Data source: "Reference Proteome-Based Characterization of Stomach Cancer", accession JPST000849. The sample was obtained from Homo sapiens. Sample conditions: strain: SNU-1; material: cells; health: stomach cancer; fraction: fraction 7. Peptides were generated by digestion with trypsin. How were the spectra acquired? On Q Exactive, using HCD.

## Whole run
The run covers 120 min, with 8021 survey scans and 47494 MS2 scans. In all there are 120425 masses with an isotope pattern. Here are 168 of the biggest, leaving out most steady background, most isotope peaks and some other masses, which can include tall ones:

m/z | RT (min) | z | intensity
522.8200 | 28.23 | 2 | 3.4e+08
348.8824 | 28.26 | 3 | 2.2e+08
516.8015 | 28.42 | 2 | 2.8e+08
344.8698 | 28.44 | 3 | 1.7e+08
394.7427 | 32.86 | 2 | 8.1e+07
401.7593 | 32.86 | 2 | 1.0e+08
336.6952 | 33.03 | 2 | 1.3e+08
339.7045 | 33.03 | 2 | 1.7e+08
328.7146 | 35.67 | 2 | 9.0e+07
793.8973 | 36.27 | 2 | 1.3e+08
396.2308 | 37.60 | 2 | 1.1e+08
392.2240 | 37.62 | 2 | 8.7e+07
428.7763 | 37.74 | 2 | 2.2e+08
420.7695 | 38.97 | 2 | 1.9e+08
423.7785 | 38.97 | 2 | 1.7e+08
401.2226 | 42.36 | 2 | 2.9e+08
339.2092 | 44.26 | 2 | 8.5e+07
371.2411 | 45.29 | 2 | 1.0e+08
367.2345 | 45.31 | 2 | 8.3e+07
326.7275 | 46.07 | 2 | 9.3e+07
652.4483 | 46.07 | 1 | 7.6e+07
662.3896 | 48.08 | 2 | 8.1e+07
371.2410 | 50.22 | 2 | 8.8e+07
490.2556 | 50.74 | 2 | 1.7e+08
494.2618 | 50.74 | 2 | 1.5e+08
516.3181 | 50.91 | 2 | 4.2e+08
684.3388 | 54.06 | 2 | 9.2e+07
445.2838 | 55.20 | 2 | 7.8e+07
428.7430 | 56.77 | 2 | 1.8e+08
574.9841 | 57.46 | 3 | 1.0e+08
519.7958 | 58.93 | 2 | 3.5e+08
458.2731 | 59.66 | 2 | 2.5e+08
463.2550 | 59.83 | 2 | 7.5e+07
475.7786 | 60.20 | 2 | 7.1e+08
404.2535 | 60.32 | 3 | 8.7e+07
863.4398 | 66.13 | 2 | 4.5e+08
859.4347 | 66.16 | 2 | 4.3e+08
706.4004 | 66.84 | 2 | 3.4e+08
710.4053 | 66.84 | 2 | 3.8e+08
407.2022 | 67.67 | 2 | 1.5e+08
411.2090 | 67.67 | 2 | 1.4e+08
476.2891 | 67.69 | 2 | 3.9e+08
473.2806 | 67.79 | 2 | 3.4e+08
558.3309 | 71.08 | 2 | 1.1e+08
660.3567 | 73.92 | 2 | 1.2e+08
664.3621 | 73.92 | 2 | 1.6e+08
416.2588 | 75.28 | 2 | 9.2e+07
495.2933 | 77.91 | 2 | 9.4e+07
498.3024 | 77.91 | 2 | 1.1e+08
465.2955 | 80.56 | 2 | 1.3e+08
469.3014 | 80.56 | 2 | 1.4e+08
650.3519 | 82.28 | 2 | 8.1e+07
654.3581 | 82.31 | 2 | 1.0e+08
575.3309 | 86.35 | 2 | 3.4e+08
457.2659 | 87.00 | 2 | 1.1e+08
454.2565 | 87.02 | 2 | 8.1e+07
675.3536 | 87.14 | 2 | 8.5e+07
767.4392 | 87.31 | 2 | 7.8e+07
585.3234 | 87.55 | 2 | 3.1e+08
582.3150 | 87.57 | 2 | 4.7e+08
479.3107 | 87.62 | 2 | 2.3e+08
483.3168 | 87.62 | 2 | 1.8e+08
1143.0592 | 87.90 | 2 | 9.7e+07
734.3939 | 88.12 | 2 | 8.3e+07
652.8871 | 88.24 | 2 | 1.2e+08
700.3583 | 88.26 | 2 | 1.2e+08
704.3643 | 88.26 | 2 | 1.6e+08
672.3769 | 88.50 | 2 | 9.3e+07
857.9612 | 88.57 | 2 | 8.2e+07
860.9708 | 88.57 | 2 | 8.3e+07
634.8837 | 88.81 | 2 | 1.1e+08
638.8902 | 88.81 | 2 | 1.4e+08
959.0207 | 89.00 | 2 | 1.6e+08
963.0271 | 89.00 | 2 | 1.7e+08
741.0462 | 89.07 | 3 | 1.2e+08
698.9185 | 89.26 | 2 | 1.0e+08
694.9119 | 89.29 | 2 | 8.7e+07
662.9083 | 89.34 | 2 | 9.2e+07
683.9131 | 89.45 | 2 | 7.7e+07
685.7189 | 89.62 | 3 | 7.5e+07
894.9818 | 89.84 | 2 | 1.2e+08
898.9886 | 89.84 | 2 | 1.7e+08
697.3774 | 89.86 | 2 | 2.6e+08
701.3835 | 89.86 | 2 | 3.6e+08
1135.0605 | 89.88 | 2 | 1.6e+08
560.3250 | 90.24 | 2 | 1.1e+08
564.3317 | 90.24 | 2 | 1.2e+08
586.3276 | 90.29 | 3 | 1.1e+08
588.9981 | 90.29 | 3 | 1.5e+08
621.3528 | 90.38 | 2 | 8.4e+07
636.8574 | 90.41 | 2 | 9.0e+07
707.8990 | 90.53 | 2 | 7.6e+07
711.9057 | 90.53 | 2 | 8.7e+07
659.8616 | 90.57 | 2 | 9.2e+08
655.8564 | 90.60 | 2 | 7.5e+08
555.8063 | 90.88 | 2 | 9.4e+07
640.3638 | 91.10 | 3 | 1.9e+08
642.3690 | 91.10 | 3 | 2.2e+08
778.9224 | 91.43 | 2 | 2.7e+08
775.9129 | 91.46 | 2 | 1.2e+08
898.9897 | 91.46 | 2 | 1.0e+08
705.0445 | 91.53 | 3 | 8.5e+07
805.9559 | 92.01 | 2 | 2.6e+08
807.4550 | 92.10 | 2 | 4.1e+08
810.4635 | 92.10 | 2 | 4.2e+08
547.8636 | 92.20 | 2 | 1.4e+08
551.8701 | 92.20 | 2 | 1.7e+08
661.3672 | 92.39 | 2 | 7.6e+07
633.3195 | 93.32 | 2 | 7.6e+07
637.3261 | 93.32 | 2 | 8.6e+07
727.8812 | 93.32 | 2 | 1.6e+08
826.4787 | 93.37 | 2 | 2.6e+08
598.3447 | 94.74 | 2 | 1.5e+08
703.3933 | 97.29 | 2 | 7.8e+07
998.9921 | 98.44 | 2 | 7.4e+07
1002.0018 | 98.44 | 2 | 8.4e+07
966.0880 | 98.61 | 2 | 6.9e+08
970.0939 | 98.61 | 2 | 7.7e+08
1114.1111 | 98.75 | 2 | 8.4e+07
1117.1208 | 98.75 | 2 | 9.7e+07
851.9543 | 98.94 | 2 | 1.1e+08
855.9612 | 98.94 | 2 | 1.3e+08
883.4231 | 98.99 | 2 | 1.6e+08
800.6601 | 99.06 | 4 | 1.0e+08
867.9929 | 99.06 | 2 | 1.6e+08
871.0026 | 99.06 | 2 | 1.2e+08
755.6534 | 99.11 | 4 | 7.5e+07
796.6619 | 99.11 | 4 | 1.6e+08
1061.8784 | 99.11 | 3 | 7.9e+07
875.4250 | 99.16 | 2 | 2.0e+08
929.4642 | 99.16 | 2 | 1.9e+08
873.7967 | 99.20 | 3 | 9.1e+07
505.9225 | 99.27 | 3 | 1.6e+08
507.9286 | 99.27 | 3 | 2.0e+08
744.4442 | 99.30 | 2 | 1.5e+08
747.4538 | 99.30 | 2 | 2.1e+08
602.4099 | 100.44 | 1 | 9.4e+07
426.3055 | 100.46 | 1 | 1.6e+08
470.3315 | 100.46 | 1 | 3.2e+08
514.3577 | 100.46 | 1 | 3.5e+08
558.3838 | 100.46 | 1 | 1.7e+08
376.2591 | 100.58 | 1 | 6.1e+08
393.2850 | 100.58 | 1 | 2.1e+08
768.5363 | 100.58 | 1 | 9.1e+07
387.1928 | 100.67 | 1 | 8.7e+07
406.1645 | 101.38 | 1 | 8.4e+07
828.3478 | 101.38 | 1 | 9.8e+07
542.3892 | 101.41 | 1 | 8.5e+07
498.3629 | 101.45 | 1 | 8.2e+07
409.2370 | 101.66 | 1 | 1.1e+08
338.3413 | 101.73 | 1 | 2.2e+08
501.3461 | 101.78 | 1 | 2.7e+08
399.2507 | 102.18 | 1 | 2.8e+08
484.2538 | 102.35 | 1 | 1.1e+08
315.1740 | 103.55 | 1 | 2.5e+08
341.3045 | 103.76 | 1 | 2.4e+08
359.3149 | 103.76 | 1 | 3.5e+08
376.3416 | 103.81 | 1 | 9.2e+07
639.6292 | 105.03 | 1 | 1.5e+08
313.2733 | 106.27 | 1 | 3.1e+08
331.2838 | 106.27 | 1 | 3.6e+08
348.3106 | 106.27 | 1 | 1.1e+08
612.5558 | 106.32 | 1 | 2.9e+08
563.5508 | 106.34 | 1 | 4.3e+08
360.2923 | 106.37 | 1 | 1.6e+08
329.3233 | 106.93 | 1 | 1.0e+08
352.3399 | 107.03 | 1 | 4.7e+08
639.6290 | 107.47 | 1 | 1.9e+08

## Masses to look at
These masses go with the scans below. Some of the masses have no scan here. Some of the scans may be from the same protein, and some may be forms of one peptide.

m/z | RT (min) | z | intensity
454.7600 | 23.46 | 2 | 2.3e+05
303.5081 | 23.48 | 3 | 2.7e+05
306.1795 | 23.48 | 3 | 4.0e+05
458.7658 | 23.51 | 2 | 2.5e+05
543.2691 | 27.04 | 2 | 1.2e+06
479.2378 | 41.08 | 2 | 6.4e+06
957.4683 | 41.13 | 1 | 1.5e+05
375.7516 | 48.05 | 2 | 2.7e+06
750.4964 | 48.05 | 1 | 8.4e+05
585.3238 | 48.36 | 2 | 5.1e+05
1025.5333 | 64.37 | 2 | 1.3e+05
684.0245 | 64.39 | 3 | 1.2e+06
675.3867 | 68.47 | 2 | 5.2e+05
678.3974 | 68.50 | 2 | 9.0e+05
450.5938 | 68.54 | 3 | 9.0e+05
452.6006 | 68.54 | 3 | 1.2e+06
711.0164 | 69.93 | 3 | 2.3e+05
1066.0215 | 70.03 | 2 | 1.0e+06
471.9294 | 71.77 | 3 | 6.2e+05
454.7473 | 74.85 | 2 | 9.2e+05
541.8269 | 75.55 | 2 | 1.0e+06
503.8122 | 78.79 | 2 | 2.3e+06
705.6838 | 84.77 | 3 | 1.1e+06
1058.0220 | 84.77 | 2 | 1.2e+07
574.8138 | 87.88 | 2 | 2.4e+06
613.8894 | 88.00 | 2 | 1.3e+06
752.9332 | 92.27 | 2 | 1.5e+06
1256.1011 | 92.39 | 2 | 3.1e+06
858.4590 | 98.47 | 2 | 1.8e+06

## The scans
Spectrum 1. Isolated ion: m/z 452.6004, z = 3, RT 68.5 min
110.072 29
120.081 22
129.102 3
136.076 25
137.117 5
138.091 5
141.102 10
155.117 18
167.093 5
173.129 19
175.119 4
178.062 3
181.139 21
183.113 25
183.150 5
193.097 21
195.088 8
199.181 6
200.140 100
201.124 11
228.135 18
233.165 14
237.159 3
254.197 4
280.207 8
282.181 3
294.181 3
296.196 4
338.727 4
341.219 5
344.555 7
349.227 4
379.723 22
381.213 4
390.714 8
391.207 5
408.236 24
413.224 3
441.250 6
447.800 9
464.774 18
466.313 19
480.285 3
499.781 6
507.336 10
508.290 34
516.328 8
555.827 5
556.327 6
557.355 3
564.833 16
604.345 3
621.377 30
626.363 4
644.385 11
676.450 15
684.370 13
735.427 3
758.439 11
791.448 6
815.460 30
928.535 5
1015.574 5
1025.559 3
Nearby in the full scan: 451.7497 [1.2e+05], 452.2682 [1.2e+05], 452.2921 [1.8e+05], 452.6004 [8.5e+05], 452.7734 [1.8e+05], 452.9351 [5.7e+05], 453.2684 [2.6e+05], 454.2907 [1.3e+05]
Leading candidate: NLLSLGHNNIVR[Label:13C(6)] (99%)
Peak annotations:
mz,ion
200.140,a2
508.290,y9++
621.377,y5
815.460,y7
110.072,H immonium
183.113,internal LS-H2O
408.236,y7++
379.723,y6++
181.139,y1
173.129,internal LS-CO
228.135,b2
464.774,y8++
564.833,y10++
758.439,y6
201.124,internal LS
507.336,y4
280.207,y2
195.088,internal GH
499.781,y9-NH3++
556.327,y10-NH3++
441.250,internal NNIV
928.535,y8
1015.574,y9
341.219,b3
555.827,y10-H2O++
167.093,internal GH-CO
604.345,y5-NH3

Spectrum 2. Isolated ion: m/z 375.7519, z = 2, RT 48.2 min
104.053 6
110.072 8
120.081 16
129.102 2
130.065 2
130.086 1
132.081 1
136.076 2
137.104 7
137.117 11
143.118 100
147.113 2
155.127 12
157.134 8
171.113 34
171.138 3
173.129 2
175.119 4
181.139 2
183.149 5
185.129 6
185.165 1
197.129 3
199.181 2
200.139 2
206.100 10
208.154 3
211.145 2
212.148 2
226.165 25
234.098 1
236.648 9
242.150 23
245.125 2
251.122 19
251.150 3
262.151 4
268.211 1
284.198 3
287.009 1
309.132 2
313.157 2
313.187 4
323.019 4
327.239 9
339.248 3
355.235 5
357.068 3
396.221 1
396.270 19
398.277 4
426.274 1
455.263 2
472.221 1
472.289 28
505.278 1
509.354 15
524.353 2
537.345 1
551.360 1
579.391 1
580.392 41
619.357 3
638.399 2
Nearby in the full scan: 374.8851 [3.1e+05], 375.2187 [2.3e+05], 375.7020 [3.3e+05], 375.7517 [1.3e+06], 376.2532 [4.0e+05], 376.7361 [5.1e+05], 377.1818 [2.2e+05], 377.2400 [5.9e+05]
Leading candidate: GLALGIAK[Label:13C(6)15N(2)] (99%)
Peak annotations:
mz,ion
143.118,a2
580.392,y6
171.113,b2
226.165,y2
242.150,b3
396.270,y4
509.354,y5
155.127,y1
137.117,y1-H2O
327.239,a4
157.134,internal LA-CO
185.129,internal LA
355.235,b4
339.248,y3
208.154,y2-H2O
284.198,internal LGI

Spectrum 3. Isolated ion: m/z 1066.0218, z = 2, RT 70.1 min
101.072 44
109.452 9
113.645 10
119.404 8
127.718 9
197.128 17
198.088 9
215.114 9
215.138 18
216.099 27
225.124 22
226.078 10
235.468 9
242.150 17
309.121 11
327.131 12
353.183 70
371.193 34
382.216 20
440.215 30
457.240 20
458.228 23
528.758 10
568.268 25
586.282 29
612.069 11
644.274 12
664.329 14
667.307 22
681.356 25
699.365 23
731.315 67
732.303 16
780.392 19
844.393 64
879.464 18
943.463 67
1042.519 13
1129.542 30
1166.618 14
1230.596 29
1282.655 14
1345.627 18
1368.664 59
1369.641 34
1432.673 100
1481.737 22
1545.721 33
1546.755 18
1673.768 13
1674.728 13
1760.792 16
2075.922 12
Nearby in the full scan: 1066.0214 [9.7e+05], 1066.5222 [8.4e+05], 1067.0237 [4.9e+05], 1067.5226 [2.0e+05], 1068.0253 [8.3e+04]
Leading candidate: ELQSQISDTSVVLSM[Oxidation]DNSR[Label:13C(6)] (99%)
Peak annotations:
mz,ion
1432.673,y13
353.183,b3-H2O
943.463,y8
731.315,y6
844.393,y7
1368.664,y13-CH4SO
101.072,Q immonium
371.193,b3
440.215,b4-H2O
1129.542,y10
586.282,b5
1230.596,y11
216.099,internal QS
681.356,b6-H2O
568.268,b5-H2O
699.365,b6
458.228,b4
225.124,b2-H2O
667.307,y6-CH4SO
457.240,internal LQSQ
382.216,y3
780.392,y7-CH4SO
215.138,a2
879.464,y8-CH4SO
1345.627,y12
242.150,internal LQ
664.329,y12-H2O++
1042.519,y9
644.274,y5
198.088,internal QS-H2O

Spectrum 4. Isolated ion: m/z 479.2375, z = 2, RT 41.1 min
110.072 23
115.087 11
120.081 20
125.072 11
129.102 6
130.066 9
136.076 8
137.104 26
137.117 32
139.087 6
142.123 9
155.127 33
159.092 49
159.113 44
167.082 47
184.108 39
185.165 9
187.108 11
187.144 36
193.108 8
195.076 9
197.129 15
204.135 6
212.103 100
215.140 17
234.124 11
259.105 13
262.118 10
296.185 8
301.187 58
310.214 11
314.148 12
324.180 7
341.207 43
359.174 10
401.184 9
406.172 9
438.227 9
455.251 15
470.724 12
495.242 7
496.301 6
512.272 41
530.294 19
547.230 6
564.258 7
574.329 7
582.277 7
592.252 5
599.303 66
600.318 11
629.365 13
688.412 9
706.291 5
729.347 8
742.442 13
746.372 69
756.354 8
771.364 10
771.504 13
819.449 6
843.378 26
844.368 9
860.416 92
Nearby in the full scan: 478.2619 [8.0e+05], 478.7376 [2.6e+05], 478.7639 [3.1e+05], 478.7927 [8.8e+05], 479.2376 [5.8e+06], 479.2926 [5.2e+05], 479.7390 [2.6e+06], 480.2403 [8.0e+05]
Leading candidate: PNFSGNWK[Label:13C(6)15N(2)] (99%)
Peak annotations:
mz,ion
212.103,b2
860.416,y7
746.372,y6
599.303,y5
159.092,W immonium
341.207,y2
512.272,y4
184.108,a2
155.127,y1
137.117,y1-H2O
120.081,F immonium
455.251,y3
259.105,internal SGN
470.724,precursor-NH3++
234.124,internal NF-CO
262.118,internal NF
359.174,b3
195.076,b2-NH3
406.172,internal NFSG
438.227,y3-NH3
729.347,y6-NH3
495.242,y4-NH3
582.277,y5-NH3
324.180,y2-NH3

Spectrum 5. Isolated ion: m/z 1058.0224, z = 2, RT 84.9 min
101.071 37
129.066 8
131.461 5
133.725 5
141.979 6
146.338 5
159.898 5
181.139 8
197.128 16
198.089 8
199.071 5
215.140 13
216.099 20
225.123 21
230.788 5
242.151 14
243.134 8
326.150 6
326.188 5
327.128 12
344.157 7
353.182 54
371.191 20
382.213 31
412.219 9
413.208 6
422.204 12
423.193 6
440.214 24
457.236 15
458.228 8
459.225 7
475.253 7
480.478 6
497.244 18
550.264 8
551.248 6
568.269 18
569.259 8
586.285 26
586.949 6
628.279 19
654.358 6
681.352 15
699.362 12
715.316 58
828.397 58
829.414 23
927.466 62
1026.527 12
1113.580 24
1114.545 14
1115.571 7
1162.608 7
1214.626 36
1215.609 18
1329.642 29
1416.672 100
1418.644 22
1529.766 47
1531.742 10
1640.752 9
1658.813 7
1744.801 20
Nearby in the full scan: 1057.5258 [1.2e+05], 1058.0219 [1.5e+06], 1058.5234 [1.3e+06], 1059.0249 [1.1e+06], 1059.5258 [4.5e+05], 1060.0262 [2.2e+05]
Against scan 3, the neutral mass is about 16.00 Da lighter. The peaks in common include scan 3's b3, b4, b5, b6 and y3. Shifted by that mass: that scan's y5 to 628.279, y6 to 715.316, y7 to 828.397, y8 to 927.466, y9 to 1026.527.
Leading candidate: ELQSQISDTSVVLSMDNSR[Label:13C(6)] (99%)
Peak annotations:
mz,ion
1416.672,y13
927.466,y8
828.397,y7
715.316,y6
353.182,b3-H2O
1529.766,y14
101.071,Q immonium
1214.626,y11
382.213,y3
1329.642,y12
586.285,b5
440.214,b4-H2O
1113.580,y10
829.414,y15++
225.123,b2-H2O
216.099,internal QS
371.191,b3
628.279,y5
497.244,y4
568.269,b5-H2O
681.352,b6-H2O
242.151,internal LQ
215.140,a2
1026.527,y9
699.362,b6
458.228,b4
243.134,b2
181.139,y1
569.259,b5-NH3
198.089,internal QS-H2O
344.157,internal QSQ

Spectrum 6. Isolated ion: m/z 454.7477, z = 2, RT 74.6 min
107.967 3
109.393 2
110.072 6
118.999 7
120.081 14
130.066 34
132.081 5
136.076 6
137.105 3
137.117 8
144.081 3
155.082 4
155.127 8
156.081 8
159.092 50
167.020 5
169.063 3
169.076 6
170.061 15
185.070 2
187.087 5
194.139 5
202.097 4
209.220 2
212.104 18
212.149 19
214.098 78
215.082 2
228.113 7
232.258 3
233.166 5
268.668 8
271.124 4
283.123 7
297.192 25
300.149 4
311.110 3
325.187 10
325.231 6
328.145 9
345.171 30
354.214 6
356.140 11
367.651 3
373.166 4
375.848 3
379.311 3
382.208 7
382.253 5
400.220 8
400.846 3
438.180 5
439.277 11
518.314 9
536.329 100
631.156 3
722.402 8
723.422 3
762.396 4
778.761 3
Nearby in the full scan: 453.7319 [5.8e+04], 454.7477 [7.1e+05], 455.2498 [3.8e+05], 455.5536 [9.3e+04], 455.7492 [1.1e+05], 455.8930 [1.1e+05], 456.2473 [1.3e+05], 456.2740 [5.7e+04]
Leading candidate: WWPGGLGK[Label:13C(6)15N(2)] (99%)
Peak annotations:
mz,ion
536.329,y6
159.092,W immonium
345.171,a2
212.149,y2
212.104,internal PGG
439.277,y5
325.187,internal PGGL
155.127,y1
268.668,y6++
137.117,y1-H2O
722.402,y7
382.208,internal PGGLG
325.231,y3
382.253,y4
194.139,y2-H2O
373.166,b2

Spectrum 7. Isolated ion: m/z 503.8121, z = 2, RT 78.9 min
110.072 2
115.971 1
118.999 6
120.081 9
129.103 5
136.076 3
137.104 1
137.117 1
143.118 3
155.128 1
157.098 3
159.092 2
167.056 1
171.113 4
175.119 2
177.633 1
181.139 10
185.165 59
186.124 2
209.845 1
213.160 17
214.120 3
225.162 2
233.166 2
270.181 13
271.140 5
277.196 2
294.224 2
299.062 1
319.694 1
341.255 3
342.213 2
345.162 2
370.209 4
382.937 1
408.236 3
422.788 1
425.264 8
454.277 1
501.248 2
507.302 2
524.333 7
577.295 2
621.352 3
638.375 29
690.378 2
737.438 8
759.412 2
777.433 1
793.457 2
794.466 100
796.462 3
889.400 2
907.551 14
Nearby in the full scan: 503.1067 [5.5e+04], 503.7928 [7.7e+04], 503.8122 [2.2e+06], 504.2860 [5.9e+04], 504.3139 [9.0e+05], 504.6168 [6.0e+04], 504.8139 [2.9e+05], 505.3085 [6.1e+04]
Leading candidate: VLGVNVMLR[Label:13C(6)] (99%)
Peak annotations:
mz,ion
794.466,y7
185.165,a2
638.375,y5
213.160,b2
907.551,y8
270.181,b3
181.139,y1
737.438,y6
425.264,y3
524.333,y4
271.140,internal GVN
129.103,internal GV-CO
370.209,internal GVNV
171.113,internal LG
143.118,internal LG-CO
408.236,y3-NH3
621.352,y5-NH3
214.120,internal VN
157.098,internal GV
186.124,internal VN-CO
294.224,y2
277.196,y2-NH3
507.302,y4-NH3
345.162,internal NVM
777.433,y7-NH3
454.277,y8++
319.694,y5++

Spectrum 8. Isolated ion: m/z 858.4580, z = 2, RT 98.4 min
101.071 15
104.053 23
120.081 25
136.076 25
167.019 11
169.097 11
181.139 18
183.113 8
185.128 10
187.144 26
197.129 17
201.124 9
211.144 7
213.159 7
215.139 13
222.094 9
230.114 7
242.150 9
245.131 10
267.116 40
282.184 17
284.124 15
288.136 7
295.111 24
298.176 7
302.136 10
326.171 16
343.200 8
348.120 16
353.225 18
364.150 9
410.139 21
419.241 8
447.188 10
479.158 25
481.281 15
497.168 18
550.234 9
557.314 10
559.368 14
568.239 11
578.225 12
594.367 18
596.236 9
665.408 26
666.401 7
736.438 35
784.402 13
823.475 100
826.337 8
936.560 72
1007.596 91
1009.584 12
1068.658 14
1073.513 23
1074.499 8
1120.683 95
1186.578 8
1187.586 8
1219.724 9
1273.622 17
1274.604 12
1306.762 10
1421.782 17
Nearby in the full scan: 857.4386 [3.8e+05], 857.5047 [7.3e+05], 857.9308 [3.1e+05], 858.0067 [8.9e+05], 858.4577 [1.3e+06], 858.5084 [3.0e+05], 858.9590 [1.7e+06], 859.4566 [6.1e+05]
Leading candidate: MYDSVLALSAALQATR[Label:13C(6)] (99%)
Peak annotations:
mz,ion
823.475,y8
1120.683,y11
1007.596,y10
936.560,y9
267.116,a2
736.438,y7
665.408,y6
479.158,b4-H2O
136.076,Y immonium
295.111,b2
104.053,M immonium
410.139,b3
594.367,y5
181.139,y1
353.225,y3
497.168,b4
282.184,y2
1421.782,y14
481.281,y4
284.124,internal DSV-H2O
101.071,Q immonium
578.225,b5-H2O
302.136,internal DSV
1306.762,y13
185.128,internal LA
1219.724,y12
201.124,internal LS
242.150,internal LQ
596.236,b5
343.200,internal ALSA
183.113,internal LS-H2O
230.114,internal SAA
213.159,internal VL

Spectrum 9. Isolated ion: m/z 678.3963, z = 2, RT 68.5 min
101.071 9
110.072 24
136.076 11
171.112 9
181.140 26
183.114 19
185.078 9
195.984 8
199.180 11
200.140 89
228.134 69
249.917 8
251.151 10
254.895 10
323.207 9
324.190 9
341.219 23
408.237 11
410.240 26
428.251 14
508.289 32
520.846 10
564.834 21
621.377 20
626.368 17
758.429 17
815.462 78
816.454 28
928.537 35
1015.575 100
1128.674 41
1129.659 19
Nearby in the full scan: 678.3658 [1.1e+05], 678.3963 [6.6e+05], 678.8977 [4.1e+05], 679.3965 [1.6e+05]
Same neutral mass as scan 1, at another charge and at about the same time. Recurring here: that scan's y5, y6, y7, y7++, y8, y9, y9++ and y10++.
Leading candidate: NLLSLGHNNIVR[Label:13C(6)] (99%)
Peak annotations:
mz,ion
1015.575,y9
200.140,a2
815.462,y7
228.134,b2
1128.674,y10
928.537,y8
508.289,y9++
181.140,y1
410.240,b4-H2O
110.072,H immonium
341.219,b3
564.834,y10++
621.377,y5
758.429,y6
428.251,b4
408.237,y7++
171.112,internal LG
324.190,b3-NH3
323.207,b3-H2O

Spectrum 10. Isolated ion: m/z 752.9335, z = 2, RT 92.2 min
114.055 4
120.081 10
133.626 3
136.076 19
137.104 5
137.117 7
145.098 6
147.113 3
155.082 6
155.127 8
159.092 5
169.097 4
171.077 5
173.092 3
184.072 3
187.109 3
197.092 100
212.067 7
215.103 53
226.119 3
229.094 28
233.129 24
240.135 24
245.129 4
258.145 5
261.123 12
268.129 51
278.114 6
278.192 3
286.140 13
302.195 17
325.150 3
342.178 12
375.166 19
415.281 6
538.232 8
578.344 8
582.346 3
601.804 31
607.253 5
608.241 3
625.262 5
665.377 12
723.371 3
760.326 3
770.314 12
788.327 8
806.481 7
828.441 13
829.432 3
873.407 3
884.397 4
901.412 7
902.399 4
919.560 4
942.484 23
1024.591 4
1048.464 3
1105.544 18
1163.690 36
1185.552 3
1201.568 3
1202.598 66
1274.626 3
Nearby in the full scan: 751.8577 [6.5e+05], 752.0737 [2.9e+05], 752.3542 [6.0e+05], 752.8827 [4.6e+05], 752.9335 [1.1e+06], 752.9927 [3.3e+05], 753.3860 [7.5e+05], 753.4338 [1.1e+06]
Leading candidate: NNLPFLTNVTLPR[Label:13C(6)] (45%)
Peak annotations:
mz,ion
1163.690,y10
229.094,b2
342.178,b3
120.081,F immonium
806.481,y7
212.067,b2-NH3
919.560,y8
278.192,y2
582.346,y10++
325.150,b3-NH3

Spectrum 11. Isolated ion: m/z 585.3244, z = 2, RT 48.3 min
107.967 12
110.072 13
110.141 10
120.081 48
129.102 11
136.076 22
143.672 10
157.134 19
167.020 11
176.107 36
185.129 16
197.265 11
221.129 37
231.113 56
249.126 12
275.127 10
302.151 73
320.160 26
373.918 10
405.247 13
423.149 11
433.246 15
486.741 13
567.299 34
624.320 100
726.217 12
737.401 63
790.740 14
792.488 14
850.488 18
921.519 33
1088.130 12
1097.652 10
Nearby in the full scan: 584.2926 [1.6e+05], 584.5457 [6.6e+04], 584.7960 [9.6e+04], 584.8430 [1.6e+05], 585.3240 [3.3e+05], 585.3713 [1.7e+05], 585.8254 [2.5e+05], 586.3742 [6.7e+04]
Leading candidate: FTAIIGPNGSGK[Label:13C(6)15N(2)] (90%)
Peak annotations:
mz,ion
624.320,y7
302.151,b3-H2O
737.401,y8
231.113,b2-H2O
120.081,F immonium
221.129,a2
567.299,y6
921.519,y10
320.160,b3
157.134,internal AI-CO
850.488,y9
185.129,internal AI
433.246,b4
405.247,a4
249.126,b2

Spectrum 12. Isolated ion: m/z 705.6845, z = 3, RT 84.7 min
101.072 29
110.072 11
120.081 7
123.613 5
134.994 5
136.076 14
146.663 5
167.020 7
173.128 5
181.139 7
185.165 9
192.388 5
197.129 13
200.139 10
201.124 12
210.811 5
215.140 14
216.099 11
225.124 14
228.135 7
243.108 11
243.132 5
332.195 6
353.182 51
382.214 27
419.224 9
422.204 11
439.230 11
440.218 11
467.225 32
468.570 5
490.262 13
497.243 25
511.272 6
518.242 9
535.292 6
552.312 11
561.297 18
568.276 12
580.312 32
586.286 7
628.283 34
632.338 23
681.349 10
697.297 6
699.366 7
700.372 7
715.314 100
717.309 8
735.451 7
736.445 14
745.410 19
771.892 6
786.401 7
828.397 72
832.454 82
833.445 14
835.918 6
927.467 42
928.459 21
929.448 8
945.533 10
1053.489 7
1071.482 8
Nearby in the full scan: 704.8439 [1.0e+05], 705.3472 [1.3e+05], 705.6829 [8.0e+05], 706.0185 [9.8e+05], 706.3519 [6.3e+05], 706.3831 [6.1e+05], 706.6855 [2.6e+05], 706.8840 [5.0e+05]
Same neutral mass as scan 5, in a different charge state and at about the same time. Recurring here: scan 5's b6, y1, y3, y4, y5, y6, y7 and y8.
Leading candidate: ELQSQISDTSVVLSMDNSR[Label:13C(6)] (99%)
Peak annotations:
mz,ion
715.314,y6
828.397,y7
353.182,b3-H2O
927.467,y8
628.283,y5
101.072,Q immonium
382.214,y3
497.243,y4
225.124,b2-H2O
215.140,a2
568.276,b5-H2O
201.124,internal IS
216.099,internal QS
440.218,b4-H2O
586.286,b5
786.401,b7
699.366,b6
181.139,y1
697.297,y6-H2O
173.128,internal IS-CO
243.132,b2

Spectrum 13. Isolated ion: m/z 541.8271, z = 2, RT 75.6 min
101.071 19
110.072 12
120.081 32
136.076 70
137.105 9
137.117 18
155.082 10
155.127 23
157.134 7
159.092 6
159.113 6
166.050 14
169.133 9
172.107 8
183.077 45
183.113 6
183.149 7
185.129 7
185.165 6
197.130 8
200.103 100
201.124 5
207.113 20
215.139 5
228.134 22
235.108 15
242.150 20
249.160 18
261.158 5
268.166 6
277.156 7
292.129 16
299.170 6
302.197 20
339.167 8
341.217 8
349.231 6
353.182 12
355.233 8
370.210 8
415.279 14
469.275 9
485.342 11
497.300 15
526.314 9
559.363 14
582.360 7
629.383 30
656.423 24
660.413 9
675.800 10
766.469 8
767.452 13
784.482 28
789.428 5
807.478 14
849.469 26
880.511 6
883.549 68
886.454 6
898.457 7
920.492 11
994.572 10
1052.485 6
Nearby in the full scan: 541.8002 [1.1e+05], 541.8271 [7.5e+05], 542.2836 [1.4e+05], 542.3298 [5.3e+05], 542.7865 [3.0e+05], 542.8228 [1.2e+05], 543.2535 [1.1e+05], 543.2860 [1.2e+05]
Leading candidate: AQVQLQLFK[Label:13C(6)15N(2)] (99%)
Peak annotations:
mz,ion
200.103,b2
883.549,y7
183.077,b2-NH3
120.081,F immonium
784.482,y6
656.423,y5
155.127,y1
228.134,internal QV
302.197,y2
242.150,internal QL
101.071,Q immonium
137.117,y1-H2O
415.279,y3
767.452,y6-NH3
526.314,y4-NH3
469.275,internal QVQL
341.217,internal VQL
172.107,a2
370.210,internal QLQ
355.233,internal LQL
299.170,b3
261.158,internal LF

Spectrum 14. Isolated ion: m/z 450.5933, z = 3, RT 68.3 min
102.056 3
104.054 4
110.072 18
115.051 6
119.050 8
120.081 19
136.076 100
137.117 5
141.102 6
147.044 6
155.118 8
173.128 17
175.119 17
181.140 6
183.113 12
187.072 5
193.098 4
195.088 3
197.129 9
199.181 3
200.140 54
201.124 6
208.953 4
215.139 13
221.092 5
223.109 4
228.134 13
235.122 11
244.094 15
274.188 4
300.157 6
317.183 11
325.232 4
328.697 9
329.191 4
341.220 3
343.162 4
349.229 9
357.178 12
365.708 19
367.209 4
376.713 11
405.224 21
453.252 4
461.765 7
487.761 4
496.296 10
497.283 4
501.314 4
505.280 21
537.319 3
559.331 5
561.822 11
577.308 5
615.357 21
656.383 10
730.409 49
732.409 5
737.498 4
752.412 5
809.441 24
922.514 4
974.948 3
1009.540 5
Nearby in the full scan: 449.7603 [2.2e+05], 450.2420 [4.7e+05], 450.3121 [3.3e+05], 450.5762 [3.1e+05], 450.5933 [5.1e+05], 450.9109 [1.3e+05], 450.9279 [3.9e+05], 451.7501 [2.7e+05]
Against scan 9, this peptide measures about 6.02 Da lighter. Recurring here: that scan's b2 and b3. Shifted by that mass, divided by the ion's charge: that scan's y1 to 175.119, y5 to 615.357, y6 to 752.412, y7 to 809.441, y7++ to 405.224.
Leading candidate: NLLSLGHNNIVR (99%)
Peak annotations:
mz,ion
200.140,a2
809.441,y7
615.357,y5
505.280,y9++
405.224,y7++
110.072,H immonium
175.119,y1
228.134,b2
561.822,y10++
376.713,y6++
461.765,y8++
1009.540,y9
752.412,y6
274.188,y2
501.314,y4
922.514,y8
453.252,y8-NH3++
341.220,b3

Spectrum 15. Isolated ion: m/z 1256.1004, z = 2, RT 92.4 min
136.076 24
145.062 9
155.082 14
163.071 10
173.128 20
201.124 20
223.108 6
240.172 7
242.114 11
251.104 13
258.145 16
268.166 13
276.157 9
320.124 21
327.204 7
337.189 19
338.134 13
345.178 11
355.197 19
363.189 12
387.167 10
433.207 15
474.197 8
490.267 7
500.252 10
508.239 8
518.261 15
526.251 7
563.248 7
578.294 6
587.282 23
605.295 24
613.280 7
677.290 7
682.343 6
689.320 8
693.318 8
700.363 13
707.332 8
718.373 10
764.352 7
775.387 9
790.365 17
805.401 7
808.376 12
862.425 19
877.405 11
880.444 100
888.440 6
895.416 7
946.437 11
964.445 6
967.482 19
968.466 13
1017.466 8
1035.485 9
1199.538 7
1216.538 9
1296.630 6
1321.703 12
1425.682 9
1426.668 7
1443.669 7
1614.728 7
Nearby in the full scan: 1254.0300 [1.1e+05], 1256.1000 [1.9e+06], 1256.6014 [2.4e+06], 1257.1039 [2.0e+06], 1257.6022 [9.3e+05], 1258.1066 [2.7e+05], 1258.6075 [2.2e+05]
Leading candidate: TTSGYAGGLSSAYGGLTSPGLSYSLGS (90%)
Peak annotations:
mz,ion
880.444,y9
605.295,internal PGLSYS
136.076,Y immonium
320.124,internal SYS-H2O
201.124,internal LS
173.128,internal LS-CO
355.197,internal SPGL
862.425,y9-H2O
967.482,y10
790.365,b9-H2O
258.145,y3-H2O
518.261,internal PGLSY
155.082,internal PG
338.134,internal SYS
251.104,internal SY
268.166,internal PGL
808.376,b9
363.189,y4
877.405,b10-H2O
345.178,y4-H2O
242.114,internal SPG
163.071,y2
276.157,y3
1035.485,b12-H2O
1216.538,b13
145.062,y2-H2O
1425.682,b16-H2O
508.239,y5-H2O
563.248,b6-H2O
1443.669,b16
895.416,b10
526.251,y5
677.290,b8-H2O
613.280,y6
223.108,internal SY-CO
964.445,b11-H2O

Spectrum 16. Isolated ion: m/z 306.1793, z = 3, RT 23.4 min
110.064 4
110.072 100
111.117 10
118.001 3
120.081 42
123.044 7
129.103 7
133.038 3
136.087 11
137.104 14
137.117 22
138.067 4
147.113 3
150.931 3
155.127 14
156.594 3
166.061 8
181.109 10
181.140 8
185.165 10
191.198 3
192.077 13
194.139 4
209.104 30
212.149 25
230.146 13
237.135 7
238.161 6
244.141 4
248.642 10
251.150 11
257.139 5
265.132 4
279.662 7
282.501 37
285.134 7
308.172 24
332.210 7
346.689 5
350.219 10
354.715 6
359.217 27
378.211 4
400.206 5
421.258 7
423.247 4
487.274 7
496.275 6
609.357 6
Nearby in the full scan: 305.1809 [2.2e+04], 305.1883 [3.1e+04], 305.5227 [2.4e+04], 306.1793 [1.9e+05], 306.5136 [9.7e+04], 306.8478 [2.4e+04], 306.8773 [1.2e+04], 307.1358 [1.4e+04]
Leading candidate: AHVLHFGK[Label:13C(6)15N(2)] (99%)
Peak annotations:
mz,ion
110.072,H immonium
120.081,F immonium
282.501,y7+++
209.104,b2
359.217,y3
212.149,y2
308.172,b3
137.117,y1-H2O
155.127,y1
251.150,internal LH
181.109,a2
350.219,internal HVL
248.642,y4++
285.134,internal HF
279.662,b5++
237.135,internal HV
421.258,b4
496.275,y4
354.715,y6++
609.357,y5
257.139,internal HF-CO
194.139,y2-H2O
423.247,y7++

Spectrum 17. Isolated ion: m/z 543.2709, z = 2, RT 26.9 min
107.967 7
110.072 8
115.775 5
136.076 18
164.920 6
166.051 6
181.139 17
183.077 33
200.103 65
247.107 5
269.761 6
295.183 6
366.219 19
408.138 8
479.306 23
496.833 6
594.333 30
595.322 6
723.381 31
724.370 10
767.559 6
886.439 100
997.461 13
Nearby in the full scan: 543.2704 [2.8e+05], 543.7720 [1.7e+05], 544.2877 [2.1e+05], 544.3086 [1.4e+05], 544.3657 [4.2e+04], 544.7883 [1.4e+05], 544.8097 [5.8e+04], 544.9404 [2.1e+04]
Leading candidate: AQYEDIANR[Label:13C(6)] (99%)
Peak annotations:
mz,ion
886.439,y7
200.103,b2
183.077,b2-NH3
723.381,y6
594.333,y5
479.306,y4
366.219,y3
136.076,Y immonium
181.139,y1
997.461,y8-NH3
295.183,y2

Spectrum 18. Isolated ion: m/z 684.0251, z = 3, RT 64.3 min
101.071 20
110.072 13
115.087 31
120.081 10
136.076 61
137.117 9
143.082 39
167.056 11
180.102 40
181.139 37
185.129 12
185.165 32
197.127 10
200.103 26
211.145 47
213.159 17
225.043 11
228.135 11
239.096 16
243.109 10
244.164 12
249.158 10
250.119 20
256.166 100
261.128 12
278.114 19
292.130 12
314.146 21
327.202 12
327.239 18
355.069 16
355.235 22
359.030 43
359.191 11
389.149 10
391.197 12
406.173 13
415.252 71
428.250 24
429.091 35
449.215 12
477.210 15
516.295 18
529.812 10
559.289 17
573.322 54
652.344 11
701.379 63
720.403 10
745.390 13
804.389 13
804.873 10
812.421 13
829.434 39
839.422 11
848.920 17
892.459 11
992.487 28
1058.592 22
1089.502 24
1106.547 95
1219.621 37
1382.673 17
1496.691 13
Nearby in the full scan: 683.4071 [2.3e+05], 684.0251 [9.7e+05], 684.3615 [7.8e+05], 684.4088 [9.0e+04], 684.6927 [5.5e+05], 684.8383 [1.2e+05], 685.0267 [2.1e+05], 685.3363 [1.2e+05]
Leading candidate: AALVAQNYINYQQGTPHR[Label:13C(6)] (99%)
Peak annotations:
mz,ion
256.166,b3
1106.547,y9
415.252,y3
701.379,y6
136.076,Y immonium
573.322,y5
829.434,y7
143.082,b2
1219.621,y10
181.139,y1
185.165,internal LV-CO
115.087,a2
992.487,y8
200.103,internal AQ
1089.502,y9-NH3
355.235,b4
314.146,internal AQN
250.119,internal NY-CO
101.071,Q immonium
278.114,internal NY
327.239,a4
516.295,y4
213.159,internal LV
1382.673,y11
477.210,internal AQNY
110.072,H immonium
406.173,internal QNY
804.389,y13-NH3++
812.421,y7-NH3
185.129,internal AL
292.130,internal YQ
391.197,internal NYI
228.135,internal IN
839.422,y14-H2O++
243.109,internal QN

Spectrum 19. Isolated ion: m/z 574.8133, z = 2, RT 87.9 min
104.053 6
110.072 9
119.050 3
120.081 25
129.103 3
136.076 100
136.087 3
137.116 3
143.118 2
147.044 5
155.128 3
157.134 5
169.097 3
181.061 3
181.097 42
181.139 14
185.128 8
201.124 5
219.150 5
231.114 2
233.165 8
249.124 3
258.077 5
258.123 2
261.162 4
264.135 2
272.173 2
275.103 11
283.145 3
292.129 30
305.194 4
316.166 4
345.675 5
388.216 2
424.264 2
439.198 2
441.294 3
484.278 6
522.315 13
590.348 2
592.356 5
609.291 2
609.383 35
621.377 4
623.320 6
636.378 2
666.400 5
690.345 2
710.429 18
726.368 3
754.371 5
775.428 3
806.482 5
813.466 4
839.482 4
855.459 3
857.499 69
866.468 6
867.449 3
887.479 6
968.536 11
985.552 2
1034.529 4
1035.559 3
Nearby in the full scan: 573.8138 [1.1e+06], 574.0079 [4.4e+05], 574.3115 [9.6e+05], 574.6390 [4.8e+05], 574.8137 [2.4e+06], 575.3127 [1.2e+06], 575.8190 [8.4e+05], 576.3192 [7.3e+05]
Leading candidate: YQFTPAFLR[Label:13C(6)] (99%)
Peak annotations:
mz,ion
136.076,Y immonium
857.499,y7
609.383,y5
292.129,b2
120.081,F immonium
710.429,y6
181.139,y1
275.103,b2-NH3
968.536,y8-NH3
233.165,internal FL-CO
484.278,y8-H2O++
592.356,y5-NH3
839.482,y7-H2O
305.194,y5++
261.162,internal FL
316.166,internal PAF
441.294,y3
249.124,internal FT
169.097,internal PA
439.198,b3
231.114,internal FT-H2O
264.135,a2
985.552,y8
424.264,y3-NH3

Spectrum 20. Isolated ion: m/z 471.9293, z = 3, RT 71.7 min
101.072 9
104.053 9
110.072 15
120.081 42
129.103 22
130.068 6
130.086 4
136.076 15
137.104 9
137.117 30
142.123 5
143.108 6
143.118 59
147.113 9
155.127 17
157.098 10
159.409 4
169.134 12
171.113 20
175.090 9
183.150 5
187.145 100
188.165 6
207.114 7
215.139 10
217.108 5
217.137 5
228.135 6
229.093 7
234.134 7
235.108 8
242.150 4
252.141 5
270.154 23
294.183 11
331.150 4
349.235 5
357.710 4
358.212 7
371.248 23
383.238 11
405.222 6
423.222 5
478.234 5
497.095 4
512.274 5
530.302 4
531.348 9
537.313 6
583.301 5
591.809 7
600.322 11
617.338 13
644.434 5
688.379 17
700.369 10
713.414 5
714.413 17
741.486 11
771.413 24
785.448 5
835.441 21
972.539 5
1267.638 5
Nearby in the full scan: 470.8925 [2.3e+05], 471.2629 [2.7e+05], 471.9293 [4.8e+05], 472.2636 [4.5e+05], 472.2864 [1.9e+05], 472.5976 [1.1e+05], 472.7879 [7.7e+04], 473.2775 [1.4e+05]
Leading candidate: TLNNK[Label:13C(6)15N(2)]FASFIDK[Label:13C(6)15N(2)] (99%)
Peak annotations:
mz,ion
187.145,a2
120.081,F immonium
137.117,y1-H2O
270.154,y2
835.441,y7
688.379,y6
155.127,y1
617.338,y5
383.238,y3
600.322,y10++
215.139,b2
591.809,y10-NH3++
512.274,internal NNK[Label:13C(6)15N(2)]F
252.141,y2-H2O
530.302,y4

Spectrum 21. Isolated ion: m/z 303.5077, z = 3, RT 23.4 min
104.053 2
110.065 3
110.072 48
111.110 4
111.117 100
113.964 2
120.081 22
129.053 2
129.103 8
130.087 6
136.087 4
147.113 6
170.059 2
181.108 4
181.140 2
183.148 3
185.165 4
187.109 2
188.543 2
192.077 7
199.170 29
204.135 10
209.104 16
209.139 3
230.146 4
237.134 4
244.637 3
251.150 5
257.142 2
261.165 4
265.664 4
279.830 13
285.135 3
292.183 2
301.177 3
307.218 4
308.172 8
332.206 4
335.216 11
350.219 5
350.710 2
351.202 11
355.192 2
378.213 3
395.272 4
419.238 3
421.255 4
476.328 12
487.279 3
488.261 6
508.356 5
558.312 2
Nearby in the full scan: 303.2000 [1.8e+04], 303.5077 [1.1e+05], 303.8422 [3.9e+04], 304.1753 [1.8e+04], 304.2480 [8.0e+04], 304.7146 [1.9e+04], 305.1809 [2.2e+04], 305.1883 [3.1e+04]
Relative to scan 16, this peptide measures about 8.01 Da lighter. Recurring here: that scan's b2, b3 and b4. Moved by the same mass, divided by the ion's charge: that scan's y1 to 147.113, y2 to 204.135, y3 to 351.202, y4 to 488.261, y4++ to 244.637.
Leading candidate: AHVLHFGK (99%)
Peak annotations:
mz,ion
110.072,H immonium
120.081,F immonium
209.104,b2
279.830,y7+++
351.202,y3
204.135,y2
129.103,y1-H2O
308.172,b3
130.087,y1-NH3
147.113,y1
488.261,y4
350.219,internal HVL
421.255,b4
181.108,a2
244.637,y4++
487.279,internal HVLH
419.238,y7++
301.177,y5++
558.312,b5
350.710,y6++
187.109,y2-NH3

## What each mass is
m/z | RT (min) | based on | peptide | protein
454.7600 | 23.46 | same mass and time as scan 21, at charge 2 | AHVLHFGK | MCMBP
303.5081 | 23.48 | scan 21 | AHVLHFGK | MCMBP
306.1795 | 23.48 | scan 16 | AHVLHFGK[Label:13C(6)15N(2)] | MCMBP
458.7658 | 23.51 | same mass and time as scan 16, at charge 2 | AHVLHFGK[Label:13C(6)15N(2)] | MCMBP
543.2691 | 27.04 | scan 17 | AQYEDIANR[Label:13C(6)] | KRT8 (or a close relative)
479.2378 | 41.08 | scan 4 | PNFSGNWK[Label:13C(6)15N(2)] | CRABP2
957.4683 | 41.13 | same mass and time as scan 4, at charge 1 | PNFSGNWK[Label:13C(6)15N(2)] | CRABP2
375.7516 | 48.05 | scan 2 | GLALGIAK[Label:13C(6)15N(2)] | GSS
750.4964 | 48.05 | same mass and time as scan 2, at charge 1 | GLALGIAK[Label:13C(6)15N(2)] | GSS
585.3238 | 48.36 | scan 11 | FTAIIGPNGSGK[Label:13C(6)15N(2)] | SMC1A
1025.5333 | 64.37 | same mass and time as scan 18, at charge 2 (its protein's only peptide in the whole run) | AALVAQNYINYQQGTPHR[Label:13C(6)] | LXN (rests on one peptide)
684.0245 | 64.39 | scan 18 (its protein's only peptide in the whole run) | AALVAQNYINYQQGTPHR[Label:13C(6)] | LXN (rests on one peptide)
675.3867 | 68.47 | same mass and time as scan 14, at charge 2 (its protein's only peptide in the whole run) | NLLSLGHNNIVR | CSTF1 (rests on one peptide)
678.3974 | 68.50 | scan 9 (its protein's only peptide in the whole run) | NLLSLGHNNIVR[Label:13C(6)] | CSTF1 (rests on one peptide)
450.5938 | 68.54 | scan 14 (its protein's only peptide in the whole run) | NLLSLGHNNIVR | CSTF1 (rests on one peptide)
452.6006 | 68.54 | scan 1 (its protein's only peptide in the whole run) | NLLSLGHNNIVR[Label:13C(6)] | CSTF1 (rests on one peptide)
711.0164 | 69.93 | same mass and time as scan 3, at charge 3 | ELQSQISDTSVVLSM[Oxidation]DNSR[Label:13C(6)] | KRT8 (or a close relative)
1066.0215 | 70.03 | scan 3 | ELQSQISDTSVVLSM[Oxidation]DNSR[Label:13C(6)] | KRT8 (or a close relative)
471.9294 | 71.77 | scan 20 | TLNNK[Label:13C(6)15N(2)]FASFIDK[Label:13C(6)15N(2)] | KRT8 (or a close relative)
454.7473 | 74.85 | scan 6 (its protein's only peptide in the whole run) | WWPGGLGK[Label:13C(6)15N(2)] | ACOX1 (rests on one peptide)
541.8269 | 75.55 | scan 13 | AQVQLQLFK[Label:13C(6)15N(2)] | SMC1A
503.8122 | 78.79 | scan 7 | VLGVNVMLR[Label:13C(6)] | CRABP2
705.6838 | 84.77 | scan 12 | ELQSQISDTSVVLSMDNSR[Label:13C(6)] | KRT8 (or a close relative)
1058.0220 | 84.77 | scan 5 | ELQSQISDTSVVLSMDNSR[Label:13C(6)] | KRT8 (or a close relative)
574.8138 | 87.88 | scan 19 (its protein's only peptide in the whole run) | YQFTPAFLR[Label:13C(6)] | UNC119B (or a close relative) (rests on one peptide)
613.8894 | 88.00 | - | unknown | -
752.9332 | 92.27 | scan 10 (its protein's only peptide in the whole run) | NNLPFLTNVTLPR[Label:13C(6)] (only a guess) | LPGAT1, if the peptide is right (rests on one peptide)
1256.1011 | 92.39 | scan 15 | TTSGYAGGLSSAYGGLTSPGLSYSLGS | KRT8 (or a close relative)
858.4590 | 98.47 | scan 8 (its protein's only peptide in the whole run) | MYDSVLALSAALQATR[Label:13C(6)] | CLDN7 (rests on one peptide)

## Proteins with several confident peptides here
- Scans 3, 5, 12, 15, 17 and 20: 4 peptides of Keratin, type II cytoskeletal 8 (KRT8, P05787). These scans cover residues 97-108, 234-252, 265-273 and 415-441 of its 483 residues. 3 of the peptides could also come from a close relative.
- Scans 4 and 7: 2 peptides of Cellular retinoic acid-binding protein 2 (CRABP2, P29373). These scans cover residues 2-9 and 22-30 of its 138 residues.
- Scans 11 and 13: 2 peptides of Structural maintenance of chromosomes protein 1A (SMC1A, Q14683). These scans cover residues 27-38 and 219-227 of its 1233 residues.